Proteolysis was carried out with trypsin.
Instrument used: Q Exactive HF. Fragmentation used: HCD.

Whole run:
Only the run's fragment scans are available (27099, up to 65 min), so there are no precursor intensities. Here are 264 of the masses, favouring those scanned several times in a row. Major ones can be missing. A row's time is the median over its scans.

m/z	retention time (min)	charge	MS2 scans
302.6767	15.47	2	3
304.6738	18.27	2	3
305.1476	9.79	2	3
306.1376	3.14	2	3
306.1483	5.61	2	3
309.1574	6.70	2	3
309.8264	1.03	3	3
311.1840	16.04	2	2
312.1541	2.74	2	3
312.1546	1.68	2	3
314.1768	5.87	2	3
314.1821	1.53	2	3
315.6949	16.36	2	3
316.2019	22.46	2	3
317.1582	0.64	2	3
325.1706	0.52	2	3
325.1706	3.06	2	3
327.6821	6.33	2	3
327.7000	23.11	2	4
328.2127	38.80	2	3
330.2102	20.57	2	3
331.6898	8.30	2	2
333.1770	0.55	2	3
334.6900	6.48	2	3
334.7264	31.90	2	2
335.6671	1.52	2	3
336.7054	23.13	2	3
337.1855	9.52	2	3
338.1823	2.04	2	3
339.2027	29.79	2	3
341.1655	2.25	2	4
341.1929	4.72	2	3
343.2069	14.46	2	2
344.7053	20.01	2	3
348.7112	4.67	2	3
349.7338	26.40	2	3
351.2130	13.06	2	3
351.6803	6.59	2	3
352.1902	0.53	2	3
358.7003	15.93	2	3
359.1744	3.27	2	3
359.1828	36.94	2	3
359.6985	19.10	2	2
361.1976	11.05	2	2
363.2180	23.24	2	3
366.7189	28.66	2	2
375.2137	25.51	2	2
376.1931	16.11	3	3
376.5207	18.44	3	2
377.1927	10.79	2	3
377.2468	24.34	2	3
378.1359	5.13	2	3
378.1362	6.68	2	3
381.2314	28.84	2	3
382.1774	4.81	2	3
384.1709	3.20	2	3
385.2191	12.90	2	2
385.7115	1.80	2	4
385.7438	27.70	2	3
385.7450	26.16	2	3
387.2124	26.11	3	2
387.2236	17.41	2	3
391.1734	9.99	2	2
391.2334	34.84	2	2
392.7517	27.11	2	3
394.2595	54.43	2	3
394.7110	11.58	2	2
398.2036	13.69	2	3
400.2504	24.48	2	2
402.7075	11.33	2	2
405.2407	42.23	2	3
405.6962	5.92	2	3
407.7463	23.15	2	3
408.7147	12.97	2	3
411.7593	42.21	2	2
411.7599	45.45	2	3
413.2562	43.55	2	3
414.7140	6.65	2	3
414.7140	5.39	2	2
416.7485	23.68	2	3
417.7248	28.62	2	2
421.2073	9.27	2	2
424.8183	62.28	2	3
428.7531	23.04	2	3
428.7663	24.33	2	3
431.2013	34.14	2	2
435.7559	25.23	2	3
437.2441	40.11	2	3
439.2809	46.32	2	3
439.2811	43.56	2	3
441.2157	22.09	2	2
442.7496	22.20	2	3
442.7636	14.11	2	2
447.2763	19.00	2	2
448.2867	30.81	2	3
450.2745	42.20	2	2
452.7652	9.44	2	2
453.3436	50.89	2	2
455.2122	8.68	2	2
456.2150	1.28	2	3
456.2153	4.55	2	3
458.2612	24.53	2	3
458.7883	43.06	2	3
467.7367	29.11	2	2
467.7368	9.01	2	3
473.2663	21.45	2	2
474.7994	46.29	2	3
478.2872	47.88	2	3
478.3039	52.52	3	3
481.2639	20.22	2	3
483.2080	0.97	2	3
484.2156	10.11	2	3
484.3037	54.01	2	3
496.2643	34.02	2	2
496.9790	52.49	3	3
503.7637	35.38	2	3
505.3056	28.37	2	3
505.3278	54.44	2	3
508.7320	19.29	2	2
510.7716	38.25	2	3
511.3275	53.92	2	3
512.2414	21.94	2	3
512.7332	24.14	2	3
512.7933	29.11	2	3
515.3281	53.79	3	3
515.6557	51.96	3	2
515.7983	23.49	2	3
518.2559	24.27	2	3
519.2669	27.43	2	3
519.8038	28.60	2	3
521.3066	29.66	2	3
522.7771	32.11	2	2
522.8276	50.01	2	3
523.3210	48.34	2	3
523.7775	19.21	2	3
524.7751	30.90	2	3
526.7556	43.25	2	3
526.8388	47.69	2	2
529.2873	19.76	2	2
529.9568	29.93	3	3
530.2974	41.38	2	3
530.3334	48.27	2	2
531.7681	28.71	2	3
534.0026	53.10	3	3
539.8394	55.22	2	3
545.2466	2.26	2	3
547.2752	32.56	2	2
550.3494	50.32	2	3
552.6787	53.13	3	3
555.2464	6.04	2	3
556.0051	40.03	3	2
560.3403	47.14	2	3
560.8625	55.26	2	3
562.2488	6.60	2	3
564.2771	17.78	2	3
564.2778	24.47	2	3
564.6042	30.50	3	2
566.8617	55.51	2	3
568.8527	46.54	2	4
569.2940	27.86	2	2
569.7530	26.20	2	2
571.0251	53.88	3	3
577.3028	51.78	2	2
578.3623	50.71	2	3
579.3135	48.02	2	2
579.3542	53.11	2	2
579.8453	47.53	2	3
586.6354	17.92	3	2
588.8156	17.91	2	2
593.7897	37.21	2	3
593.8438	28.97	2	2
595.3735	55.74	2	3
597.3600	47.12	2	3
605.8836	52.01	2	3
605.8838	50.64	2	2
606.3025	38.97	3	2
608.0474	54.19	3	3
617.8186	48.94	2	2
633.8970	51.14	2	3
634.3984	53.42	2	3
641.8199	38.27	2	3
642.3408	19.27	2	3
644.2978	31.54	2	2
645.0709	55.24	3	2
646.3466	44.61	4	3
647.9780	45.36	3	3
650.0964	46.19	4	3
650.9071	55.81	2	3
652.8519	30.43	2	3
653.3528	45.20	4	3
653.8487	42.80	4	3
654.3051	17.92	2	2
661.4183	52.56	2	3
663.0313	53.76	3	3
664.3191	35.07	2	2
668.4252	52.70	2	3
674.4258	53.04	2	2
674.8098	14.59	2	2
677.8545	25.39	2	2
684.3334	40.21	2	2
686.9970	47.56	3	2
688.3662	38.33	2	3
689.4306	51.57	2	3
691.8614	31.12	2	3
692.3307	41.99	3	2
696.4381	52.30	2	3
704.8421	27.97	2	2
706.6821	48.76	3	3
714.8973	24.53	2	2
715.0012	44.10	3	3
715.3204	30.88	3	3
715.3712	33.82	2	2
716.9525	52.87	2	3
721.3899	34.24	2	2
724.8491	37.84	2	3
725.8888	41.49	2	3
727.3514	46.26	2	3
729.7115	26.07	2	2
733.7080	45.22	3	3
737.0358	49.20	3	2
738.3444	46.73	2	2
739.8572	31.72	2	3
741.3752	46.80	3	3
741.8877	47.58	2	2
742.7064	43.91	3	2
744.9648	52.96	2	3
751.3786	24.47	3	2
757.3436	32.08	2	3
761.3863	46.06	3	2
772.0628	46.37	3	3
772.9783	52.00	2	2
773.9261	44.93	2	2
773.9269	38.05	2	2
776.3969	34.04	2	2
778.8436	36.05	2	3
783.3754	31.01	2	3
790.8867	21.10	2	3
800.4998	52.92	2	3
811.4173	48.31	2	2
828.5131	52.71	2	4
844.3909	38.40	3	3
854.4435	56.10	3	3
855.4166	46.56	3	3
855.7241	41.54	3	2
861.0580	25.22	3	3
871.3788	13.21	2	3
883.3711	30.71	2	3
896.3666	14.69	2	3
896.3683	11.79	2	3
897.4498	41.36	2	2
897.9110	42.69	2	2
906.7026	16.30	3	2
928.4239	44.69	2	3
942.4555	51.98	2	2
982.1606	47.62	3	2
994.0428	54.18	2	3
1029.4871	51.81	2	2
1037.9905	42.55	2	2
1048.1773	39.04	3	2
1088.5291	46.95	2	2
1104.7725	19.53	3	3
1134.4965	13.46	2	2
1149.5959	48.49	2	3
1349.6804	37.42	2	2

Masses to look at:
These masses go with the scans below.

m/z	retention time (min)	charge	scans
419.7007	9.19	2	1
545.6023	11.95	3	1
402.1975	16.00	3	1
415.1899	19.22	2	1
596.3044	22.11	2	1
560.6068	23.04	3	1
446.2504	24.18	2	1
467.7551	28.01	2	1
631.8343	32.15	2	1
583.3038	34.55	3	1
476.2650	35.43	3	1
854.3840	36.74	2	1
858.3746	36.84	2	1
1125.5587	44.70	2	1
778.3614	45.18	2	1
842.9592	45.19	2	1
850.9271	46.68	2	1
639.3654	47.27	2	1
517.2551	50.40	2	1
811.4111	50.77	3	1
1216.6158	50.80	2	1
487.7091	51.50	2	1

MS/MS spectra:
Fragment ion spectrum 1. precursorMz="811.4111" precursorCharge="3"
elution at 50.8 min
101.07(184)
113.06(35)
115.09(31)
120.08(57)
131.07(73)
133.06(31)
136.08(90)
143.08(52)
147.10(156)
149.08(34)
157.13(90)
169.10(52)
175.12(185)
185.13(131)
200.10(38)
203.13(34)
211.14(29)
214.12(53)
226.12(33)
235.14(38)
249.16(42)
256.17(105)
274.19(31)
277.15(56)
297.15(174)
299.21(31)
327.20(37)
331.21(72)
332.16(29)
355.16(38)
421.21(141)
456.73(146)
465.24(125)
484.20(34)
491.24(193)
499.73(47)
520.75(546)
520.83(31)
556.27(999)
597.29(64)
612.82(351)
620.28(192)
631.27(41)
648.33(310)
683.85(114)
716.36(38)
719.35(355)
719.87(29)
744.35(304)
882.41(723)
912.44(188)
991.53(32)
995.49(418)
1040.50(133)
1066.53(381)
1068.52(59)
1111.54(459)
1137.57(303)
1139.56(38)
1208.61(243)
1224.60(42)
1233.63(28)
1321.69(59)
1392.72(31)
Candidate peptides:
* IPQEEFPAQALAAAIYVEC(+57.02)GVR (confidence 0.95)
Assigned peaks: 882.41 [y7], 1111.54 [b10], 995.49 [y8], 1066.53 [y9], 719.35 [y6], 744.35 [b6], 1137.57 [y10], 1208.61 [y11], 491.24 [y4], 620.28 [y5], 912.44 [b8], 175.12 [y1], 101.07 [imm(Q)], 297.15 [PAQ internal], 1040.50 [b9], 185.13 [AL internal], 256.17 [ALA internal], 136.08 [imm(Y)], 157.13 [AL-CO internal], 331.21 [y3], 1321.69 [y12], 120.08 [imm(F)], 277.15 [IY internal], 214.12 [AAA internal], 169.10 [PA internal], 143.08 [AA internal], 249.16 [IY-CO internal], 631.27 [PQEEF internal], 200.10 [AQ internal], 355.16 [PQE internal], 716.36 [a6], 327.20 [ALAA internal], 484.20 [PQEE internal], 226.12 [PQ internal], 274.19 [y2], 1392.72 [y13], 115.09 [AA-CO internal], 211.14 [b2]

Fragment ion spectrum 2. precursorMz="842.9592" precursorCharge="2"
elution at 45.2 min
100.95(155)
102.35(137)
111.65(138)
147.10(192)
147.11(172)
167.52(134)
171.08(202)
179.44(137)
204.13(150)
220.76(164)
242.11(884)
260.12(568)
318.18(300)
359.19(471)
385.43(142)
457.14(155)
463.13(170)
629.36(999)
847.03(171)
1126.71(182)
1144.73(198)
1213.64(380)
Candidate peptides:
* STAVLGGEVEIPTLNGK (confidence 0.90)
Assigned peaks: 629.36 [y6], 242.11 [b3-H2O], 260.12 [b3], 359.19 [b4], 1213.64 [y12], 318.18 [y3], 171.08 [b2-H2O], 147.11 [y1], 204.13 [y2]

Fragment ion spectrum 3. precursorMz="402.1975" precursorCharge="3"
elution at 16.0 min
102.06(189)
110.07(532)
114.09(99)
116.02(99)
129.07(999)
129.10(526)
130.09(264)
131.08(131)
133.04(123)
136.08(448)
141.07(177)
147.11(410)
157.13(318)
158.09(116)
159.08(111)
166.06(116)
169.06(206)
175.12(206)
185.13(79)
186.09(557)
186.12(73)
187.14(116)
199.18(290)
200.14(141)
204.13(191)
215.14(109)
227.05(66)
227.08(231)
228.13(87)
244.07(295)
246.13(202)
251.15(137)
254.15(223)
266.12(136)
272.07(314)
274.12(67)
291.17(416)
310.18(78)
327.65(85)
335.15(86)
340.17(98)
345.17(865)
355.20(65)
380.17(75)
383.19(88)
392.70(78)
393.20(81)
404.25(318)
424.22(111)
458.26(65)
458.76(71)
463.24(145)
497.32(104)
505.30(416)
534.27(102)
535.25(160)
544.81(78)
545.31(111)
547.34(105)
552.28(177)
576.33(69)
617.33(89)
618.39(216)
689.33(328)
Candidate peptides:
* EC(+57.02)LIHQNYK (confidence 0.99)
Assigned peaks: 345.17 [y5²⁺], 110.07 [imm(H)], 129.10 [y1-H2O], 136.08 [imm(Y)], 147.11 [y1], 689.33 [y5], 272.07 [b2-H2O], 130.09 [y1-NH3], 102.06 [a1], 552.28 [y4], 535.25 [y4-NH3], 133.04 [imm(C(cam))], 424.22 [y3], 534.27 [y4-H2O], 393.20 [y6-NH3²⁺], 310.18 [y2], 380.17 [HQN internal], 458.76 [y7²⁺ isotope], 458.26 [y7²⁺]

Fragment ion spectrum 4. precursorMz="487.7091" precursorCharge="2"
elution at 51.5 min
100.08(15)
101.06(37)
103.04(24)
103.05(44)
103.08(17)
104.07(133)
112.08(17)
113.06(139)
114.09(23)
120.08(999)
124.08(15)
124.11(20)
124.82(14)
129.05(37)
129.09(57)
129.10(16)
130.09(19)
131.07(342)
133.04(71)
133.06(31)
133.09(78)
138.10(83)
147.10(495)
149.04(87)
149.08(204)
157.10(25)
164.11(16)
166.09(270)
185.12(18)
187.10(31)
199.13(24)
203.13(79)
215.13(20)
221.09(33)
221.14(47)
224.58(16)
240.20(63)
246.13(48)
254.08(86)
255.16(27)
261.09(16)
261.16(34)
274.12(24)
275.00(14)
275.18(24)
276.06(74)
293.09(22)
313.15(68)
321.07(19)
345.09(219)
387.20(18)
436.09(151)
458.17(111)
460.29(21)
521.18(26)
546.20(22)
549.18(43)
Candidate peptides:
* DC(+57.02)C(+57.02)IIFF (confidence 0.90)
Assigned peaks: 120.08 [imm(F)], 166.09 [y1], 436.09 [b3], 276.06 [b2], 133.04 [imm(C(cam))], 313.15 [y2], 549.18 [b4], 387.20 [C(+57.02)II internal]

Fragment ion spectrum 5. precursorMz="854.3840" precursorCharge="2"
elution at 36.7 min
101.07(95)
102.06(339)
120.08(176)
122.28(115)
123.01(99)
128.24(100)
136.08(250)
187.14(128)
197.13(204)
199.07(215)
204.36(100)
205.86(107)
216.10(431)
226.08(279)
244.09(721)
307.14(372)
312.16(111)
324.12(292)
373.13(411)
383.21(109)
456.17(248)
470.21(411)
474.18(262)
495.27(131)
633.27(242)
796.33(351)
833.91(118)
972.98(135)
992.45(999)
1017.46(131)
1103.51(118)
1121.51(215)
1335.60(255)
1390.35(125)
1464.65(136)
Candidate peptides:
* NEETLEPVYYYC(+57.02)K (confidence 0.99)
Assigned peaks: 992.45 [y7], 244.09 [b2], 216.10 [a2], 373.13 [b3], 470.21 [y3], 307.14 [y2], 796.33 [y5], 102.06 [imm(E)], 226.08 [b2-H2O], 474.18 [b4], 136.08 [imm(Y)], 456.17 [b4-H2O], 633.27 [y4], 1121.51 [y8], 197.13 [PV internal], 1464.65 [y11]

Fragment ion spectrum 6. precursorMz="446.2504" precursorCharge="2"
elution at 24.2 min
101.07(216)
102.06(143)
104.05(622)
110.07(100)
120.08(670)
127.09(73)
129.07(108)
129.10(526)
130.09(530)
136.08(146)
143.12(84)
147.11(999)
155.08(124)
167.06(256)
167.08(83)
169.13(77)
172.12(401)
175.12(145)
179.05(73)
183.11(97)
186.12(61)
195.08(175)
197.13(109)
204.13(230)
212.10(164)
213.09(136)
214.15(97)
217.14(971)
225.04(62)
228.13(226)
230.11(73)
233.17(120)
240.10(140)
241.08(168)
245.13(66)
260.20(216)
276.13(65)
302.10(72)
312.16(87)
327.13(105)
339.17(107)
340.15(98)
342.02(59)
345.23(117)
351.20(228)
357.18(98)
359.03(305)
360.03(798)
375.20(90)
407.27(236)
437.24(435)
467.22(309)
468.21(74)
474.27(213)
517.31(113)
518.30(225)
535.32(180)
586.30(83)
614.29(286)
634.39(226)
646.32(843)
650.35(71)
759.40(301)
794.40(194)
Candidate peptides:
* QEVQFIK (confidence 0.98)
Assigned peaks: 147.11 [y1], 120.08 [imm(F)], 130.09 [y1-NH3], 129.10 [y1-H2O], 437.24 [precursor-H2O²⁺], 467.22 [b4-H2O], 614.29 [b5-H2O], 407.27 [y3], 634.39 [y5], 518.30 [y4-NH3], 101.07 [a1], 260.20 [y2], 535.32 [y4], 241.08 [b2-NH3], 102.06 [imm(E)], 240.10 [b2-H2O], 517.31 [y4-H2O], 339.17 [b3-H2O], 357.18 [b3], 340.15 [b3-NH3], 375.20 [VQF internal], 468.21 [b4-NH3], 230.11 [a2]

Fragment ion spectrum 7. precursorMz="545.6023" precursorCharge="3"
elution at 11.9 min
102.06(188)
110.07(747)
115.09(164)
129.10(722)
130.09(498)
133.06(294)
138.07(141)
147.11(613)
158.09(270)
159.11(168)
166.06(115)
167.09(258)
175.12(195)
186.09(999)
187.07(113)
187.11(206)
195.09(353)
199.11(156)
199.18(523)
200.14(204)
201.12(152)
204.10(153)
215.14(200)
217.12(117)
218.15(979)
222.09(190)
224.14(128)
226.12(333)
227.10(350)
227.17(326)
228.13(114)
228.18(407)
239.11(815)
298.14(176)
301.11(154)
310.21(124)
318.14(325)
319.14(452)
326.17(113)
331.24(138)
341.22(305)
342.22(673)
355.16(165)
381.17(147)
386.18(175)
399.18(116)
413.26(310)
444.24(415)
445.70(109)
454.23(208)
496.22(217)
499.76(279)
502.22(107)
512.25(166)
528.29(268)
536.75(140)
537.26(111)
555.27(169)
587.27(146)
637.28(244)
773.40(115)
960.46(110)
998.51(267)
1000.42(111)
Candidate peptides:
* THFNHPQEVTPEAK (confidence 0.99)
Assigned peaks: 218.15 [y2], 239.11 [b2], 110.07 [imm(H)], 129.10 [y1-H2O], 147.11 [y1], 130.09 [y1-NH3], 319.14 [b5²⁺], 444.24 [y4], 499.76 [y9²⁺], 998.51 [y9], 637.28 [b5], 496.22 [b8²⁺], 454.23 [PQEV internal], 200.14 [y2-H2O], 102.06 [imm(E)], 298.14 [PEA internal], 386.18 [b3], 555.27 [PQEVT internal], 355.16 [PQE internal], 201.12 [y2-NH3], 587.27 [b10-H2O²⁺], 536.75 [b9-H2O²⁺], 399.18 [HFN internal], 773.40 [y7]

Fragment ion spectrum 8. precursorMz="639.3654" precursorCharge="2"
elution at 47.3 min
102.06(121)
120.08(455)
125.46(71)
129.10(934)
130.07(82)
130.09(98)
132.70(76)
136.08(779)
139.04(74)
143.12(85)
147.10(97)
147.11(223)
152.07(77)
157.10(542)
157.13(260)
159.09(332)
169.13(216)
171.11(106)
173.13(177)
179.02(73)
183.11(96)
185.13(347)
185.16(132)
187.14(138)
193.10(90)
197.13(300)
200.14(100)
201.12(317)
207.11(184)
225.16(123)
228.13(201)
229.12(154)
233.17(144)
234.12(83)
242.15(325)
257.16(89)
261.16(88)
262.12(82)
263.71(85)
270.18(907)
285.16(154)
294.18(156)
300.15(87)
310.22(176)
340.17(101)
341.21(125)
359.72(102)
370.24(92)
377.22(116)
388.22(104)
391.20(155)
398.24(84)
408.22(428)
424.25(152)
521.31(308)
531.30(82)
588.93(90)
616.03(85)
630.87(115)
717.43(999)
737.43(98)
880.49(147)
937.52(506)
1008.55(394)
Candidate peptides:
* GVLAGYPVINFK (confidence 0.99)
Assigned peaks: 717.43 [y6], 129.10 [a2], 270.18 [b3], 136.08 [imm(Y)], 157.10 [b2], 937.52 [y8], 120.08 [imm(F)], 408.22 [y3], 1008.55 [y9], 185.13 [LA internal], 242.15 [LAG internal], 521.31 [y4], 197.13 [PV internal], 157.13 [LA-CO internal], 147.11 [y1], 169.13 [PV-CO internal], 228.13 [IN internal], 310.22 [PVI internal], 294.18 [y2], 391.20 [y3-NH3], 424.25 [PVIN internal], 880.49 [y7], 341.21 [b4], 200.14 [IN-CO internal], 130.09 [y1-NH3], 370.24 [a5], 398.24 [b5], 234.12 [NF-CO internal], 262.12 [NF internal]

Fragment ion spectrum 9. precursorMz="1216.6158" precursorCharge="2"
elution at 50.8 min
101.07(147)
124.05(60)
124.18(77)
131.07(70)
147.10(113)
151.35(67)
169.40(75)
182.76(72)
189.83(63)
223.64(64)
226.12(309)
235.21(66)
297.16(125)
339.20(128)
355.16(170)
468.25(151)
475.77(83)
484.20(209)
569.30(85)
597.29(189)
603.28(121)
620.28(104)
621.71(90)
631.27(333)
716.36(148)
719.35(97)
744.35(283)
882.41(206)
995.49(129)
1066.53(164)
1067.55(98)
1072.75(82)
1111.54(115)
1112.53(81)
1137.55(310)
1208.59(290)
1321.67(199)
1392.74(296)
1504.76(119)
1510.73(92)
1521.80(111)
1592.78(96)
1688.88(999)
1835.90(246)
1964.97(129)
Same neutral mass as scan 1, at another charge and at about the same time. Shared peaks include that scan's y6, y7, y8, y9, y10, y11, y12 and y13.
Candidate peptides:
* IPQEEFPAQALAAAIYVEC(+57.02)GVR (confidence 0.99)
Assigned peaks: 1688.88 [y16], 1137.55 [y10], 226.12 [PQ internal], 1392.74 [y13], 1208.59 [y11], 744.35 [b6], 484.20 [PQEE internal], 882.41 [y7], 1321.67 [y12], 597.29 [b5], 355.16 [PQE internal], 1066.53 [y9], 468.25 [b4], 716.36 [a6], 101.07 [imm(Q)], 995.49 [y8], 1964.97 [y18], 339.20 [b3], 297.16 [PAQ internal], 1111.54 [b10], 620.28 [y5], 719.35 [y6]

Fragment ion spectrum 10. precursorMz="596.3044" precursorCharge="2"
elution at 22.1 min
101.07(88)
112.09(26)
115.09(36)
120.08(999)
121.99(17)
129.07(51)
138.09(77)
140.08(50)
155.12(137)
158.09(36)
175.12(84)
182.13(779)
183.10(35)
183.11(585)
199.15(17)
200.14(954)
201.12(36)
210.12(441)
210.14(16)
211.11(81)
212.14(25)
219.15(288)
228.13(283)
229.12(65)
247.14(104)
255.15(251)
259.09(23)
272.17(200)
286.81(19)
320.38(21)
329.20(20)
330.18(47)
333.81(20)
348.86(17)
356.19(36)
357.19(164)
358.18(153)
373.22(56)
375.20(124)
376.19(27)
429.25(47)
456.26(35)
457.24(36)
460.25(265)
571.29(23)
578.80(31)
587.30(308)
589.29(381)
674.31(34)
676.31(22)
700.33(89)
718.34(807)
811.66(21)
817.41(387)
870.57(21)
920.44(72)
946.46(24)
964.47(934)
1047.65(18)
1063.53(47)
Candidate peptides:
* QVFVEESTPR (confidence 0.99)
Assigned peaks: 120.08 [imm(F)], 200.14 [a2], 964.47 [y8], 718.34 [y6], 210.12 [b2-H2O], 817.41 [y7], 589.29 [y5], 587.30 [precursor-H2O²⁺], 219.15 [VF-CO internal], 228.13 [b2], 460.25 [y4], 255.15 [y2-NH3], 272.17 [y2], 357.19 [b3-H2O], 358.18 [b3-NH3], 375.20 [b3], 247.14 [VF internal], 700.33 [y6-H2O], 101.07 [a1], 175.12 [y1], 211.11 [b2-NH3], 920.44 [b8], 229.12 [VE internal], 373.22 [y3], 1063.53 [y9], 158.09 [y1-NH3], 457.24 [b4-NH3], 356.19 [y3-NH3], 201.12 [VE-CO internal], 456.26 [b4-H2O], 112.09 [imm(R-NH3)], 946.46 [y8-H2O], 259.09 [EE internal]

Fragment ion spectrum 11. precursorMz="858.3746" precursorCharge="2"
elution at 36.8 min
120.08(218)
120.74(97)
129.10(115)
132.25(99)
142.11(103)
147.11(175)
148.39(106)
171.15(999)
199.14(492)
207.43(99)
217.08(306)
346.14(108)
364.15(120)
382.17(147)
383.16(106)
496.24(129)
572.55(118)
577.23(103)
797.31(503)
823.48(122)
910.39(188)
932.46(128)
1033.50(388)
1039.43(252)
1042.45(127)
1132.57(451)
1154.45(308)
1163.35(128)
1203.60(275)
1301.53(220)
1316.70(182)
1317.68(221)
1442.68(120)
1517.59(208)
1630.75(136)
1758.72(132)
Candidate peptides:
* VVSEFDEIC(+57.02)C(+57.02)C(+57.02)AVK (confidence 0.99)
Assigned peaks: 171.15 [a2], 797.31 [y6], 199.14 [b2], 1154.45 [y9], 217.08 [SE internal], 1039.43 [y8], 1301.53 [y10], 120.08 [imm(F)], 1517.59 [y12], 910.39 [y7], 147.11 [y1], 364.15 [SEF internal], 129.10 [y1-H2O], 346.14 [SEF-H2O internal]

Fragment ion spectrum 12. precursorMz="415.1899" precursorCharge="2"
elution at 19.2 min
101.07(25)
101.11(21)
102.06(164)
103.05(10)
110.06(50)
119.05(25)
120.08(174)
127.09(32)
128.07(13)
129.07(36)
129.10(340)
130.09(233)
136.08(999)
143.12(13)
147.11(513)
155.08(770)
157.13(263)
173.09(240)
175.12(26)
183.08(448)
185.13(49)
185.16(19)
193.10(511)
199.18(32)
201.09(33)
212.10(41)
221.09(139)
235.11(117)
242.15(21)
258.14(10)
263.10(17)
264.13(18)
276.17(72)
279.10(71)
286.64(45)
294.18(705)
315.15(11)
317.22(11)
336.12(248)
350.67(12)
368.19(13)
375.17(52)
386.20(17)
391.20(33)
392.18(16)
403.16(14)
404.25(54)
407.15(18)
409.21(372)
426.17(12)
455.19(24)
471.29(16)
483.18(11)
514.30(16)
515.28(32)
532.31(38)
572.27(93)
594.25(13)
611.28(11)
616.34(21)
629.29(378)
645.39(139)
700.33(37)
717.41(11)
Candidate peptides:
* EAGYDFK (confidence 0.99)
Assigned peaks: 136.08 [imm(Y)], 294.18 [y2], 147.11 [y1], 193.10 [GY-CO internal], 183.08 [b2-H2O], 629.29 [y5], 409.21 [y3], 129.10 [y1-H2O], 336.12 [GYD internal], 173.09 [a2], 130.09 [y1-NH3], 120.08 [imm(F)], 102.06 [a1], 221.09 [GY internal], 235.11 [DF-CO internal], 572.27 [y4], 276.17 [y2-H2O], 279.10 [YD internal], 286.64 [y4²⁺], 700.33 [y6], 129.07 [AG internal], 201.09 [b2], 391.20 [y3-H2O], 101.07 [AG-CO internal], 101.11 [imm(K)], 407.15 [AGYD internal], 263.10 [DF internal], 392.18 [y3-NH3], 403.16 [b4-H2O], 350.67 [y6²⁺], 426.17 [YDF internal], 611.28 [y5-H2O], 315.15 [y5²⁺], 483.18 [GYDF internal]

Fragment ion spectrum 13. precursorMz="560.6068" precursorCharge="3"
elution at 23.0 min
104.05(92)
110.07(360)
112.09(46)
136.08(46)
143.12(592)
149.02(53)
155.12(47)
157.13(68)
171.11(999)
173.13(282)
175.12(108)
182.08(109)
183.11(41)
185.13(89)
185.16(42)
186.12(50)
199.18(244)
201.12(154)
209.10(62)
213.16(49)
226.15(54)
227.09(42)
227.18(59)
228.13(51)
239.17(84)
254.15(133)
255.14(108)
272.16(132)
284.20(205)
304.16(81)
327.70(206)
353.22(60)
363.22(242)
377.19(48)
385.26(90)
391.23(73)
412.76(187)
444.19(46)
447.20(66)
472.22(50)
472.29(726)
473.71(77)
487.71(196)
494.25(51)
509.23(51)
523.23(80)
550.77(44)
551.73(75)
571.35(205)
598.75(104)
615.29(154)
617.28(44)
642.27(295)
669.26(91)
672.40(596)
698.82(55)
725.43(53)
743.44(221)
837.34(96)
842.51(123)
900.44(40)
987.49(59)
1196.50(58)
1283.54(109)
Candidate peptides:
* VALISGGGSGHEPAHAGY (confidence 0.85)
Assigned peaks: 171.11 [b2], 143.12 [a2], 110.07 [imm(H)], 642.27 [y14²⁺], 284.20 [b3], 615.29 [y6], 182.08 [y1], 1283.54 [y14], 598.75 [y13²⁺], 447.20 [y4], 1196.50 [y13], 698.82 [y15²⁺], 377.19 [PAHA internal], 136.08 [imm(Y)]

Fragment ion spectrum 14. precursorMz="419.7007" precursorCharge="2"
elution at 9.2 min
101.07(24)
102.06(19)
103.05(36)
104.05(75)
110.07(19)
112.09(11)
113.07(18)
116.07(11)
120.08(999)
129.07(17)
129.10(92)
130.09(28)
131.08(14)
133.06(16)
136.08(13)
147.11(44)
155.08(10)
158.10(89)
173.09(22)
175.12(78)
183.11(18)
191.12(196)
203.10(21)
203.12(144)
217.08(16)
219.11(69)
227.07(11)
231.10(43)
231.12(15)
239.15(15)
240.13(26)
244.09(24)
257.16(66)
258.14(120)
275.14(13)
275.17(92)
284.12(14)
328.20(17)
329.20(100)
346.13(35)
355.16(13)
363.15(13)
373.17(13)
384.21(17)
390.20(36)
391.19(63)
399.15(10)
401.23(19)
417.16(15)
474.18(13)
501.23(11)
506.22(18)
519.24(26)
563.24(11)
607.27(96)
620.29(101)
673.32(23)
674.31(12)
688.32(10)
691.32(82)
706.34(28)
Candidate peptides:
* FATEDQK (confidence 0.99)
Assigned peaks: 120.08 [imm(F)], 191.12 [a2], 258.14 [y2-NH3], 620.29 [y5], 275.17 [y2], 129.10 [y1-H2O], 691.32 [y6], 219.11 [b2], 257.16 [y2-H2O], 147.11 [y1], 231.10 [TE internal], 390.20 [y3], 346.13 [TED internal], 130.09 [y1-NH3], 519.24 [y4], 244.09 [DQ internal], 101.07 [imm(Q)], 673.32 [y6-H2O], 173.09 [AT internal], 203.10 [TE-CO internal], 102.06 [imm(E)], 417.16 [ATED internal], 373.17 [y3-NH3], 474.18 [TEDQ internal], 501.23 [y4-H2O], 155.08 [AT-H2O internal]

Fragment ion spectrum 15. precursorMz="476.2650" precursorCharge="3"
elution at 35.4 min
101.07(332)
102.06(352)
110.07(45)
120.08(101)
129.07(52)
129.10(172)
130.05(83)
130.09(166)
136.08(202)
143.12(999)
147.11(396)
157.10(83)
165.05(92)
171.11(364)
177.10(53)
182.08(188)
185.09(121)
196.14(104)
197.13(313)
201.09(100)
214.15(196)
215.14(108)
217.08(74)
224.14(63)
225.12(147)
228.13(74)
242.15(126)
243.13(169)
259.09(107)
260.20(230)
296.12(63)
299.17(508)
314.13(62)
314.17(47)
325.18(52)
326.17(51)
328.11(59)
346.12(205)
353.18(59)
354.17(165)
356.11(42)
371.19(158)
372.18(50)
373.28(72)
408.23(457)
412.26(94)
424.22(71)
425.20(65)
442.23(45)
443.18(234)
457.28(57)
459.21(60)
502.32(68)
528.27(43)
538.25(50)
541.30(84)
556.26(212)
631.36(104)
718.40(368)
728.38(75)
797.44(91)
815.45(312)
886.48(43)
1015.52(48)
Candidate peptides:
* AVQLEAPSEEIIK (confidence 0.99)
Assigned peaks: 143.12 [a2], 299.17 [b3], 408.23 [y7²⁺], 147.11 [y1], 718.40 [y6], 171.11 [b2], 102.06 [imm(E)], 101.07 [imm(Q)], 815.45 [y7], 443.18 [PSEE internal], 260.20 [y2], 556.26 [PSEEI internal], 346.12 [SEE internal], 214.15 [QL-CO internal], 129.10 [y1-H2O], 243.13 [LE internal], 130.09 [y1-NH3], 354.17 [EEI-H2O internal], 371.19 [QLE internal], 225.12 [LE-H2O internal], 242.15 [QL internal], 185.09 [PS internal], 215.14 [LE-CO internal], 259.09 [EE internal], 631.36 [y5], 201.09 [EA internal], 412.26 [b4], 797.44 [y7-H2O], 541.30 [b5], 157.10 [PS-CO internal], 217.08 [SE internal], 228.13 [VQ internal], 373.28 [y3], 502.32 [y4], 296.12 [PSE-H2O internal], 314.13 [PSE internal], 459.21 [SEEI internal], 353.18 [QLE-H2O internal], 328.11 [SEE-H2O internal], 372.18 [EEI internal], 1015.52 [y9], 314.17 [LEA internal], 442.23 [QLEA internal], 886.48 [y8]

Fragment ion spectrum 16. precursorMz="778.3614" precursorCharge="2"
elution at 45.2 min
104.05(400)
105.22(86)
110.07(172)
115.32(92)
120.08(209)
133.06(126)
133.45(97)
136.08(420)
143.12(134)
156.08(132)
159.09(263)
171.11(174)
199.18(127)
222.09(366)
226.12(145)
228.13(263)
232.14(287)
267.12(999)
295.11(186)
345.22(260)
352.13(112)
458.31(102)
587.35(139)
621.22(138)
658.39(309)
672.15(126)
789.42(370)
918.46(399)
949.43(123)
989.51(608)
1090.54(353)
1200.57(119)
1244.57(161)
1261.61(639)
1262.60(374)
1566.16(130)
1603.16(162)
Candidate peptides:
* MYGNTAEMAEILGR (confidence 0.90)
Assigned peaks: 267.12 [a2], 1261.61 [y12], 989.51 [y9], 136.08 [imm(Y)], 104.05 [imm(M)], 918.46 [y8], 789.42 [y7], 1090.54 [y10], 658.39 [y6], 232.14 [y2], 345.22 [y3], 295.11 [b2], 171.11 [LG internal], 1244.57 [y12-NH3], 587.35 [y5], 143.12 [LG-CO internal], 352.13 [b3], 458.31 [y4]

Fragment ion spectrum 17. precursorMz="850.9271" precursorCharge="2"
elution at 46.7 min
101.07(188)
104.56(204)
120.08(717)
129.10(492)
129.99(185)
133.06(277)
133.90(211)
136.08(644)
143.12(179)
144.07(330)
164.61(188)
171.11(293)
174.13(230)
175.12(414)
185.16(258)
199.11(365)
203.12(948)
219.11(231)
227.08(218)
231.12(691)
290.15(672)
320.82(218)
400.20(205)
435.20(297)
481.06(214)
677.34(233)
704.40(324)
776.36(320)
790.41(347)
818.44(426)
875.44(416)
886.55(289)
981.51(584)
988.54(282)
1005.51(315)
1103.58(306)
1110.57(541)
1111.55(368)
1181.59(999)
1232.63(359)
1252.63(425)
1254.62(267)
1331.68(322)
Candidate peptides:
* MVFAAAEYNGPVYLR (confidence 0.99)
Assigned peaks: 1181.59 [y10], 203.12 [a2], 120.08 [imm(F)], 231.12 [b2], 290.15 [FAA internal], 136.08 [imm(Y)], 981.51 [y8], 1110.57 [y9], 818.44 [y7], 1252.63 [y11], 175.12 [y1], 704.40 [y6], 219.11 [FA internal]

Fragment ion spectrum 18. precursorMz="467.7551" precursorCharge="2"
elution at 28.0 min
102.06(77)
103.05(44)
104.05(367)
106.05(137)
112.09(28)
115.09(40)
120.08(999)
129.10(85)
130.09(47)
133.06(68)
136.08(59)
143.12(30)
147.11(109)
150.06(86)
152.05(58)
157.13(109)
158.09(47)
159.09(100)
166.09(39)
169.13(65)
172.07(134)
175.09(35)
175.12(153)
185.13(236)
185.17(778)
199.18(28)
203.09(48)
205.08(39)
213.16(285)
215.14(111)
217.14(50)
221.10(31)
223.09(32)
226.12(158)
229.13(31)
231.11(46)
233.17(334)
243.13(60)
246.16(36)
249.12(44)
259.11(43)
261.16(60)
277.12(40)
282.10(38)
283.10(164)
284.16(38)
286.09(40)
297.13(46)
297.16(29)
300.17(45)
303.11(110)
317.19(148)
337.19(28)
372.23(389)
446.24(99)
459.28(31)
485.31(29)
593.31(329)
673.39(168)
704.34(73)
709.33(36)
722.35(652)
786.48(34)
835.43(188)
Candidate peptides:
* VLEFEAAR (confidence 0.99)
Assigned peaks: 120.08 [imm(F)], 185.17 [a2], 722.35 [y6], 593.31 [y5], 213.16 [b2], 835.43 [y7], 175.12 [y1], 317.19 [y3], 215.14 [LE-CO internal], 446.24 [y4], 102.06 [imm(E)], 704.34 [y6-H2O], 243.13 [LE internal], 158.09 [y1-NH3], 300.17 [y3-NH3], 249.12 [EF-CO internal], 259.11 [EF-H2O internal], 277.12 [EF internal], 246.16 [y2], 229.13 [y2-NH3], 297.16 [y5²⁺], 112.09 [imm(R-NH3)]

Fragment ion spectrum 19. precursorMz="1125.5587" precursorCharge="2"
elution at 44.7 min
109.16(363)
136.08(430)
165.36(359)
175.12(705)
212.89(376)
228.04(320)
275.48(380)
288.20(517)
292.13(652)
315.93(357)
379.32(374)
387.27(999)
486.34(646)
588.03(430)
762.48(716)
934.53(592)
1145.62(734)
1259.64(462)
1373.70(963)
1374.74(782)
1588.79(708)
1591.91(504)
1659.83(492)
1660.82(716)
Candidate peptides:
* YAGLGEASQNGGPNGDLYVVIR (confidence 0.99)
Assigned peaks: 387.27 [y3], 1373.70 [y13], 1145.62 [y10], 762.48 [y6], 1660.82 [y16 isotope], 1588.79 [y15], 175.12 [y1], 292.13 [b3], 486.34 [y4], 934.53 [y8], 288.20 [y2], 1659.83 [y16], 1259.64 [y12], 136.08 [imm(Y)]

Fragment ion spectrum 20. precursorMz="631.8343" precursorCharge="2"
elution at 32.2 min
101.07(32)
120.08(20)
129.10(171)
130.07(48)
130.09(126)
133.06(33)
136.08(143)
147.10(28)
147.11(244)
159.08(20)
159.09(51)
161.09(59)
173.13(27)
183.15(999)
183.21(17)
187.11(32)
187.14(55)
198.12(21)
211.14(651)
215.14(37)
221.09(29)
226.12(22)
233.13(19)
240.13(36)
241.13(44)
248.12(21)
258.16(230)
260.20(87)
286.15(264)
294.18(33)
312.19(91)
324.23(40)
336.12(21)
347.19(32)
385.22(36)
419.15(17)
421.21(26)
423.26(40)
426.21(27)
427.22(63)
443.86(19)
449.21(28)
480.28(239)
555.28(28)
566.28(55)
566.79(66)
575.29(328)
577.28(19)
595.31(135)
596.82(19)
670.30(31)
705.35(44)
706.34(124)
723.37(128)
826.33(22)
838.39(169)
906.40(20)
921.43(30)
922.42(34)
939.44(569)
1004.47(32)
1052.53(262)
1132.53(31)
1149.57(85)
Candidate peptides:
* LPITDQN(+0.98)GYLK (confidence 0.99)
Assigned peaks: 183.15 [a2], 211.14 [b2], 939.44 [y8], 575.29 [y10²⁺], 1052.53 [y9], 147.11 [y1], 480.28 [y4], 129.10 [y1-H2O], 838.39 [y7], 136.08 [imm(Y)], 595.31 [y5], 723.37 [y6], 130.09 [y1-NH3], 706.34 [y6-NH3], 312.19 [PIT internal], 260.20 [y2], 566.79 [y10-H2O²⁺ isotope], 427.22 [PITD internal], 187.14 [IT-CO internal], 566.28 [y10-H2O²⁺], 324.23 [b3], 423.26 [y3], 215.14 [IT internal], 922.42 [y8-NH3], 294.18 [PIT-H2O internal], 101.07 [imm(Q)], 670.30 [PITDQN(+0.98) internal], 921.43 [y8-H2O], 221.09 [GY internal], 555.28 [PITDQ internal], 449.21 [N(+0.98)GYL internal], 336.12 [N(+0.98)GY internal]

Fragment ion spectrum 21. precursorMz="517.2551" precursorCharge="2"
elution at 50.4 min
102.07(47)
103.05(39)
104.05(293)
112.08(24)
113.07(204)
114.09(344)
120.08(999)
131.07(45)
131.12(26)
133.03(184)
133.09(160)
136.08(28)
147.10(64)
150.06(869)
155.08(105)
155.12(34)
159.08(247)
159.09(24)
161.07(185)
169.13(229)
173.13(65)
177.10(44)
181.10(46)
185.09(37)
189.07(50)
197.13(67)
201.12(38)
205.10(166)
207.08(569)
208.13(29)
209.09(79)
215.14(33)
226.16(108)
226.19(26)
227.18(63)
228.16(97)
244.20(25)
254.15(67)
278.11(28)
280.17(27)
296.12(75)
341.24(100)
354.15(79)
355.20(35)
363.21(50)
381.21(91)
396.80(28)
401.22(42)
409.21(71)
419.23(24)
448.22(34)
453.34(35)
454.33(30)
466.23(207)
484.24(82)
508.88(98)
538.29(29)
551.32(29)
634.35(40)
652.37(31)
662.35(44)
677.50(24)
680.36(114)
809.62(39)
Candidate peptides:
* EPSLGPVFGM (confidence 0.80)
Assigned peaks: 120.08 [imm(F)], 150.06 [y1], 207.08 [y2], 104.05 [imm(M)], 169.13 [PV-CO internal], 466.23 [b5-H2O], 205.10 [FG internal], 680.36 [b7], 155.08 [GP internal], 484.24 [b5], 354.15 [y3], 209.09 [b2-H2O], 296.12 [b3-H2O], 409.21 [b4-H2O], 197.13 [PV internal], 254.15 [GPV internal], 173.13 [SL-CO internal], 189.07 [y2-H2O], 662.35 [b7-H2O], 177.10 [FG-CO internal], 401.22 [GPVF internal], 201.12 [SL internal], 185.09 [PS internal], 355.20 [PSLG internal], 652.37 [a7], 551.32 [PSLGPV internal]

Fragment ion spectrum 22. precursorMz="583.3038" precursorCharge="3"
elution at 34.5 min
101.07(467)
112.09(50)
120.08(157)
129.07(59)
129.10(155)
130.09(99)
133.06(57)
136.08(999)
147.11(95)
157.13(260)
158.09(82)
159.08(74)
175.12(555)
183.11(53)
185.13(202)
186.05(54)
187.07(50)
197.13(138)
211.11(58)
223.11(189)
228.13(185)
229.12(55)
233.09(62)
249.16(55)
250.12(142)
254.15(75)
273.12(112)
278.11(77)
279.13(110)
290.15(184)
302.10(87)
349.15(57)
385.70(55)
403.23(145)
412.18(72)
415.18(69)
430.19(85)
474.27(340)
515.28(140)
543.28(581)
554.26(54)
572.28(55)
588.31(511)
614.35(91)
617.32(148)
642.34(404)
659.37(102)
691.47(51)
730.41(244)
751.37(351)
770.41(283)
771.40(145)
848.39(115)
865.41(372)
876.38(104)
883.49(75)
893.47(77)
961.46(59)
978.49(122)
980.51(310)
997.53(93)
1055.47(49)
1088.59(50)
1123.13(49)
Candidate peptides:
* KGDEIVQLNYNAIDR (confidence 0.99)
Assigned peaks: 136.08 [imm(Y)], 543.28 [b5], 175.12 [y1], 588.31 [y5], 101.07 [imm(Q)], 642.34 [b6], 865.41 [y7], 751.37 [y6], 474.27 [y4], 980.51 [b9-NH3], 770.41 [b7], 157.13 [AI-CO internal], 185.13 [AI internal], 228.13 [VQ internal], 290.15 [y2], 403.23 [y3], 250.12 [NY-CO internal], 515.28 [a5], 978.49 [y8], 848.39 [y7-NH3], 273.12 [y2-NH3], 997.53 [b9], 614.35 [a6], 302.10 [GDE internal], 430.19 [b4], 158.09 [y1-NH3], 278.11 [NY internal], 883.49 [b8], 412.18 [b4-H2O], 415.18 [GDEI internal], 961.46 [y8-NH3], 349.15 [YNA internal], 572.28 [b10-NH3²⁺], 229.12 [ID internal], 112.09 [imm(R-NH3)]

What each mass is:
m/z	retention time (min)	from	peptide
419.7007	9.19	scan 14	FATEDQK
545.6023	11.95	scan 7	THFNHPQEVTPEAK
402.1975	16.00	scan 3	EC(+57.02)LIHQNYK
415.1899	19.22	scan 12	EAGYDFK
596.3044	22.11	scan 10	QVFVEESTPR
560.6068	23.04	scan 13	VALISGGGSGHEPAHAGY
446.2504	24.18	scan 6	QEVQFIK
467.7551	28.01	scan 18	VLEFEAAR
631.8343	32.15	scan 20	LPITDQN(+0.98)GYLK
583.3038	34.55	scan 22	KGDEIVQLNYNAIDR
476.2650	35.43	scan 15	AVQLEAPSEEIIK
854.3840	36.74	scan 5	NEETLEPVYYYC(+57.02)K
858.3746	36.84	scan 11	VVSEFDEIC(+57.02)C(+57.02)C(+57.02)AVK
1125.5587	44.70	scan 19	YAGLGEASQNGGPNGDLYVVIR
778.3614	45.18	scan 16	MYGNTAEMAEILGR
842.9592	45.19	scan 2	STAVLGGEVEIPTLNGK
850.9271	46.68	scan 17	MVFAAAEYNGPVYLR
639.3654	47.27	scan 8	GVLAGYPVINFK
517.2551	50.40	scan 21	EPSLGPVFGM (uncertain)
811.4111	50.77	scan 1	IPQEEFPAQALAAAIYVEC(+57.02)GVR
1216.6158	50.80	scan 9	IPQEEFPAQALAAAIYVEC(+57.02)GVR
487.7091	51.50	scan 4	DC(+57.02)C(+57.02)IIFF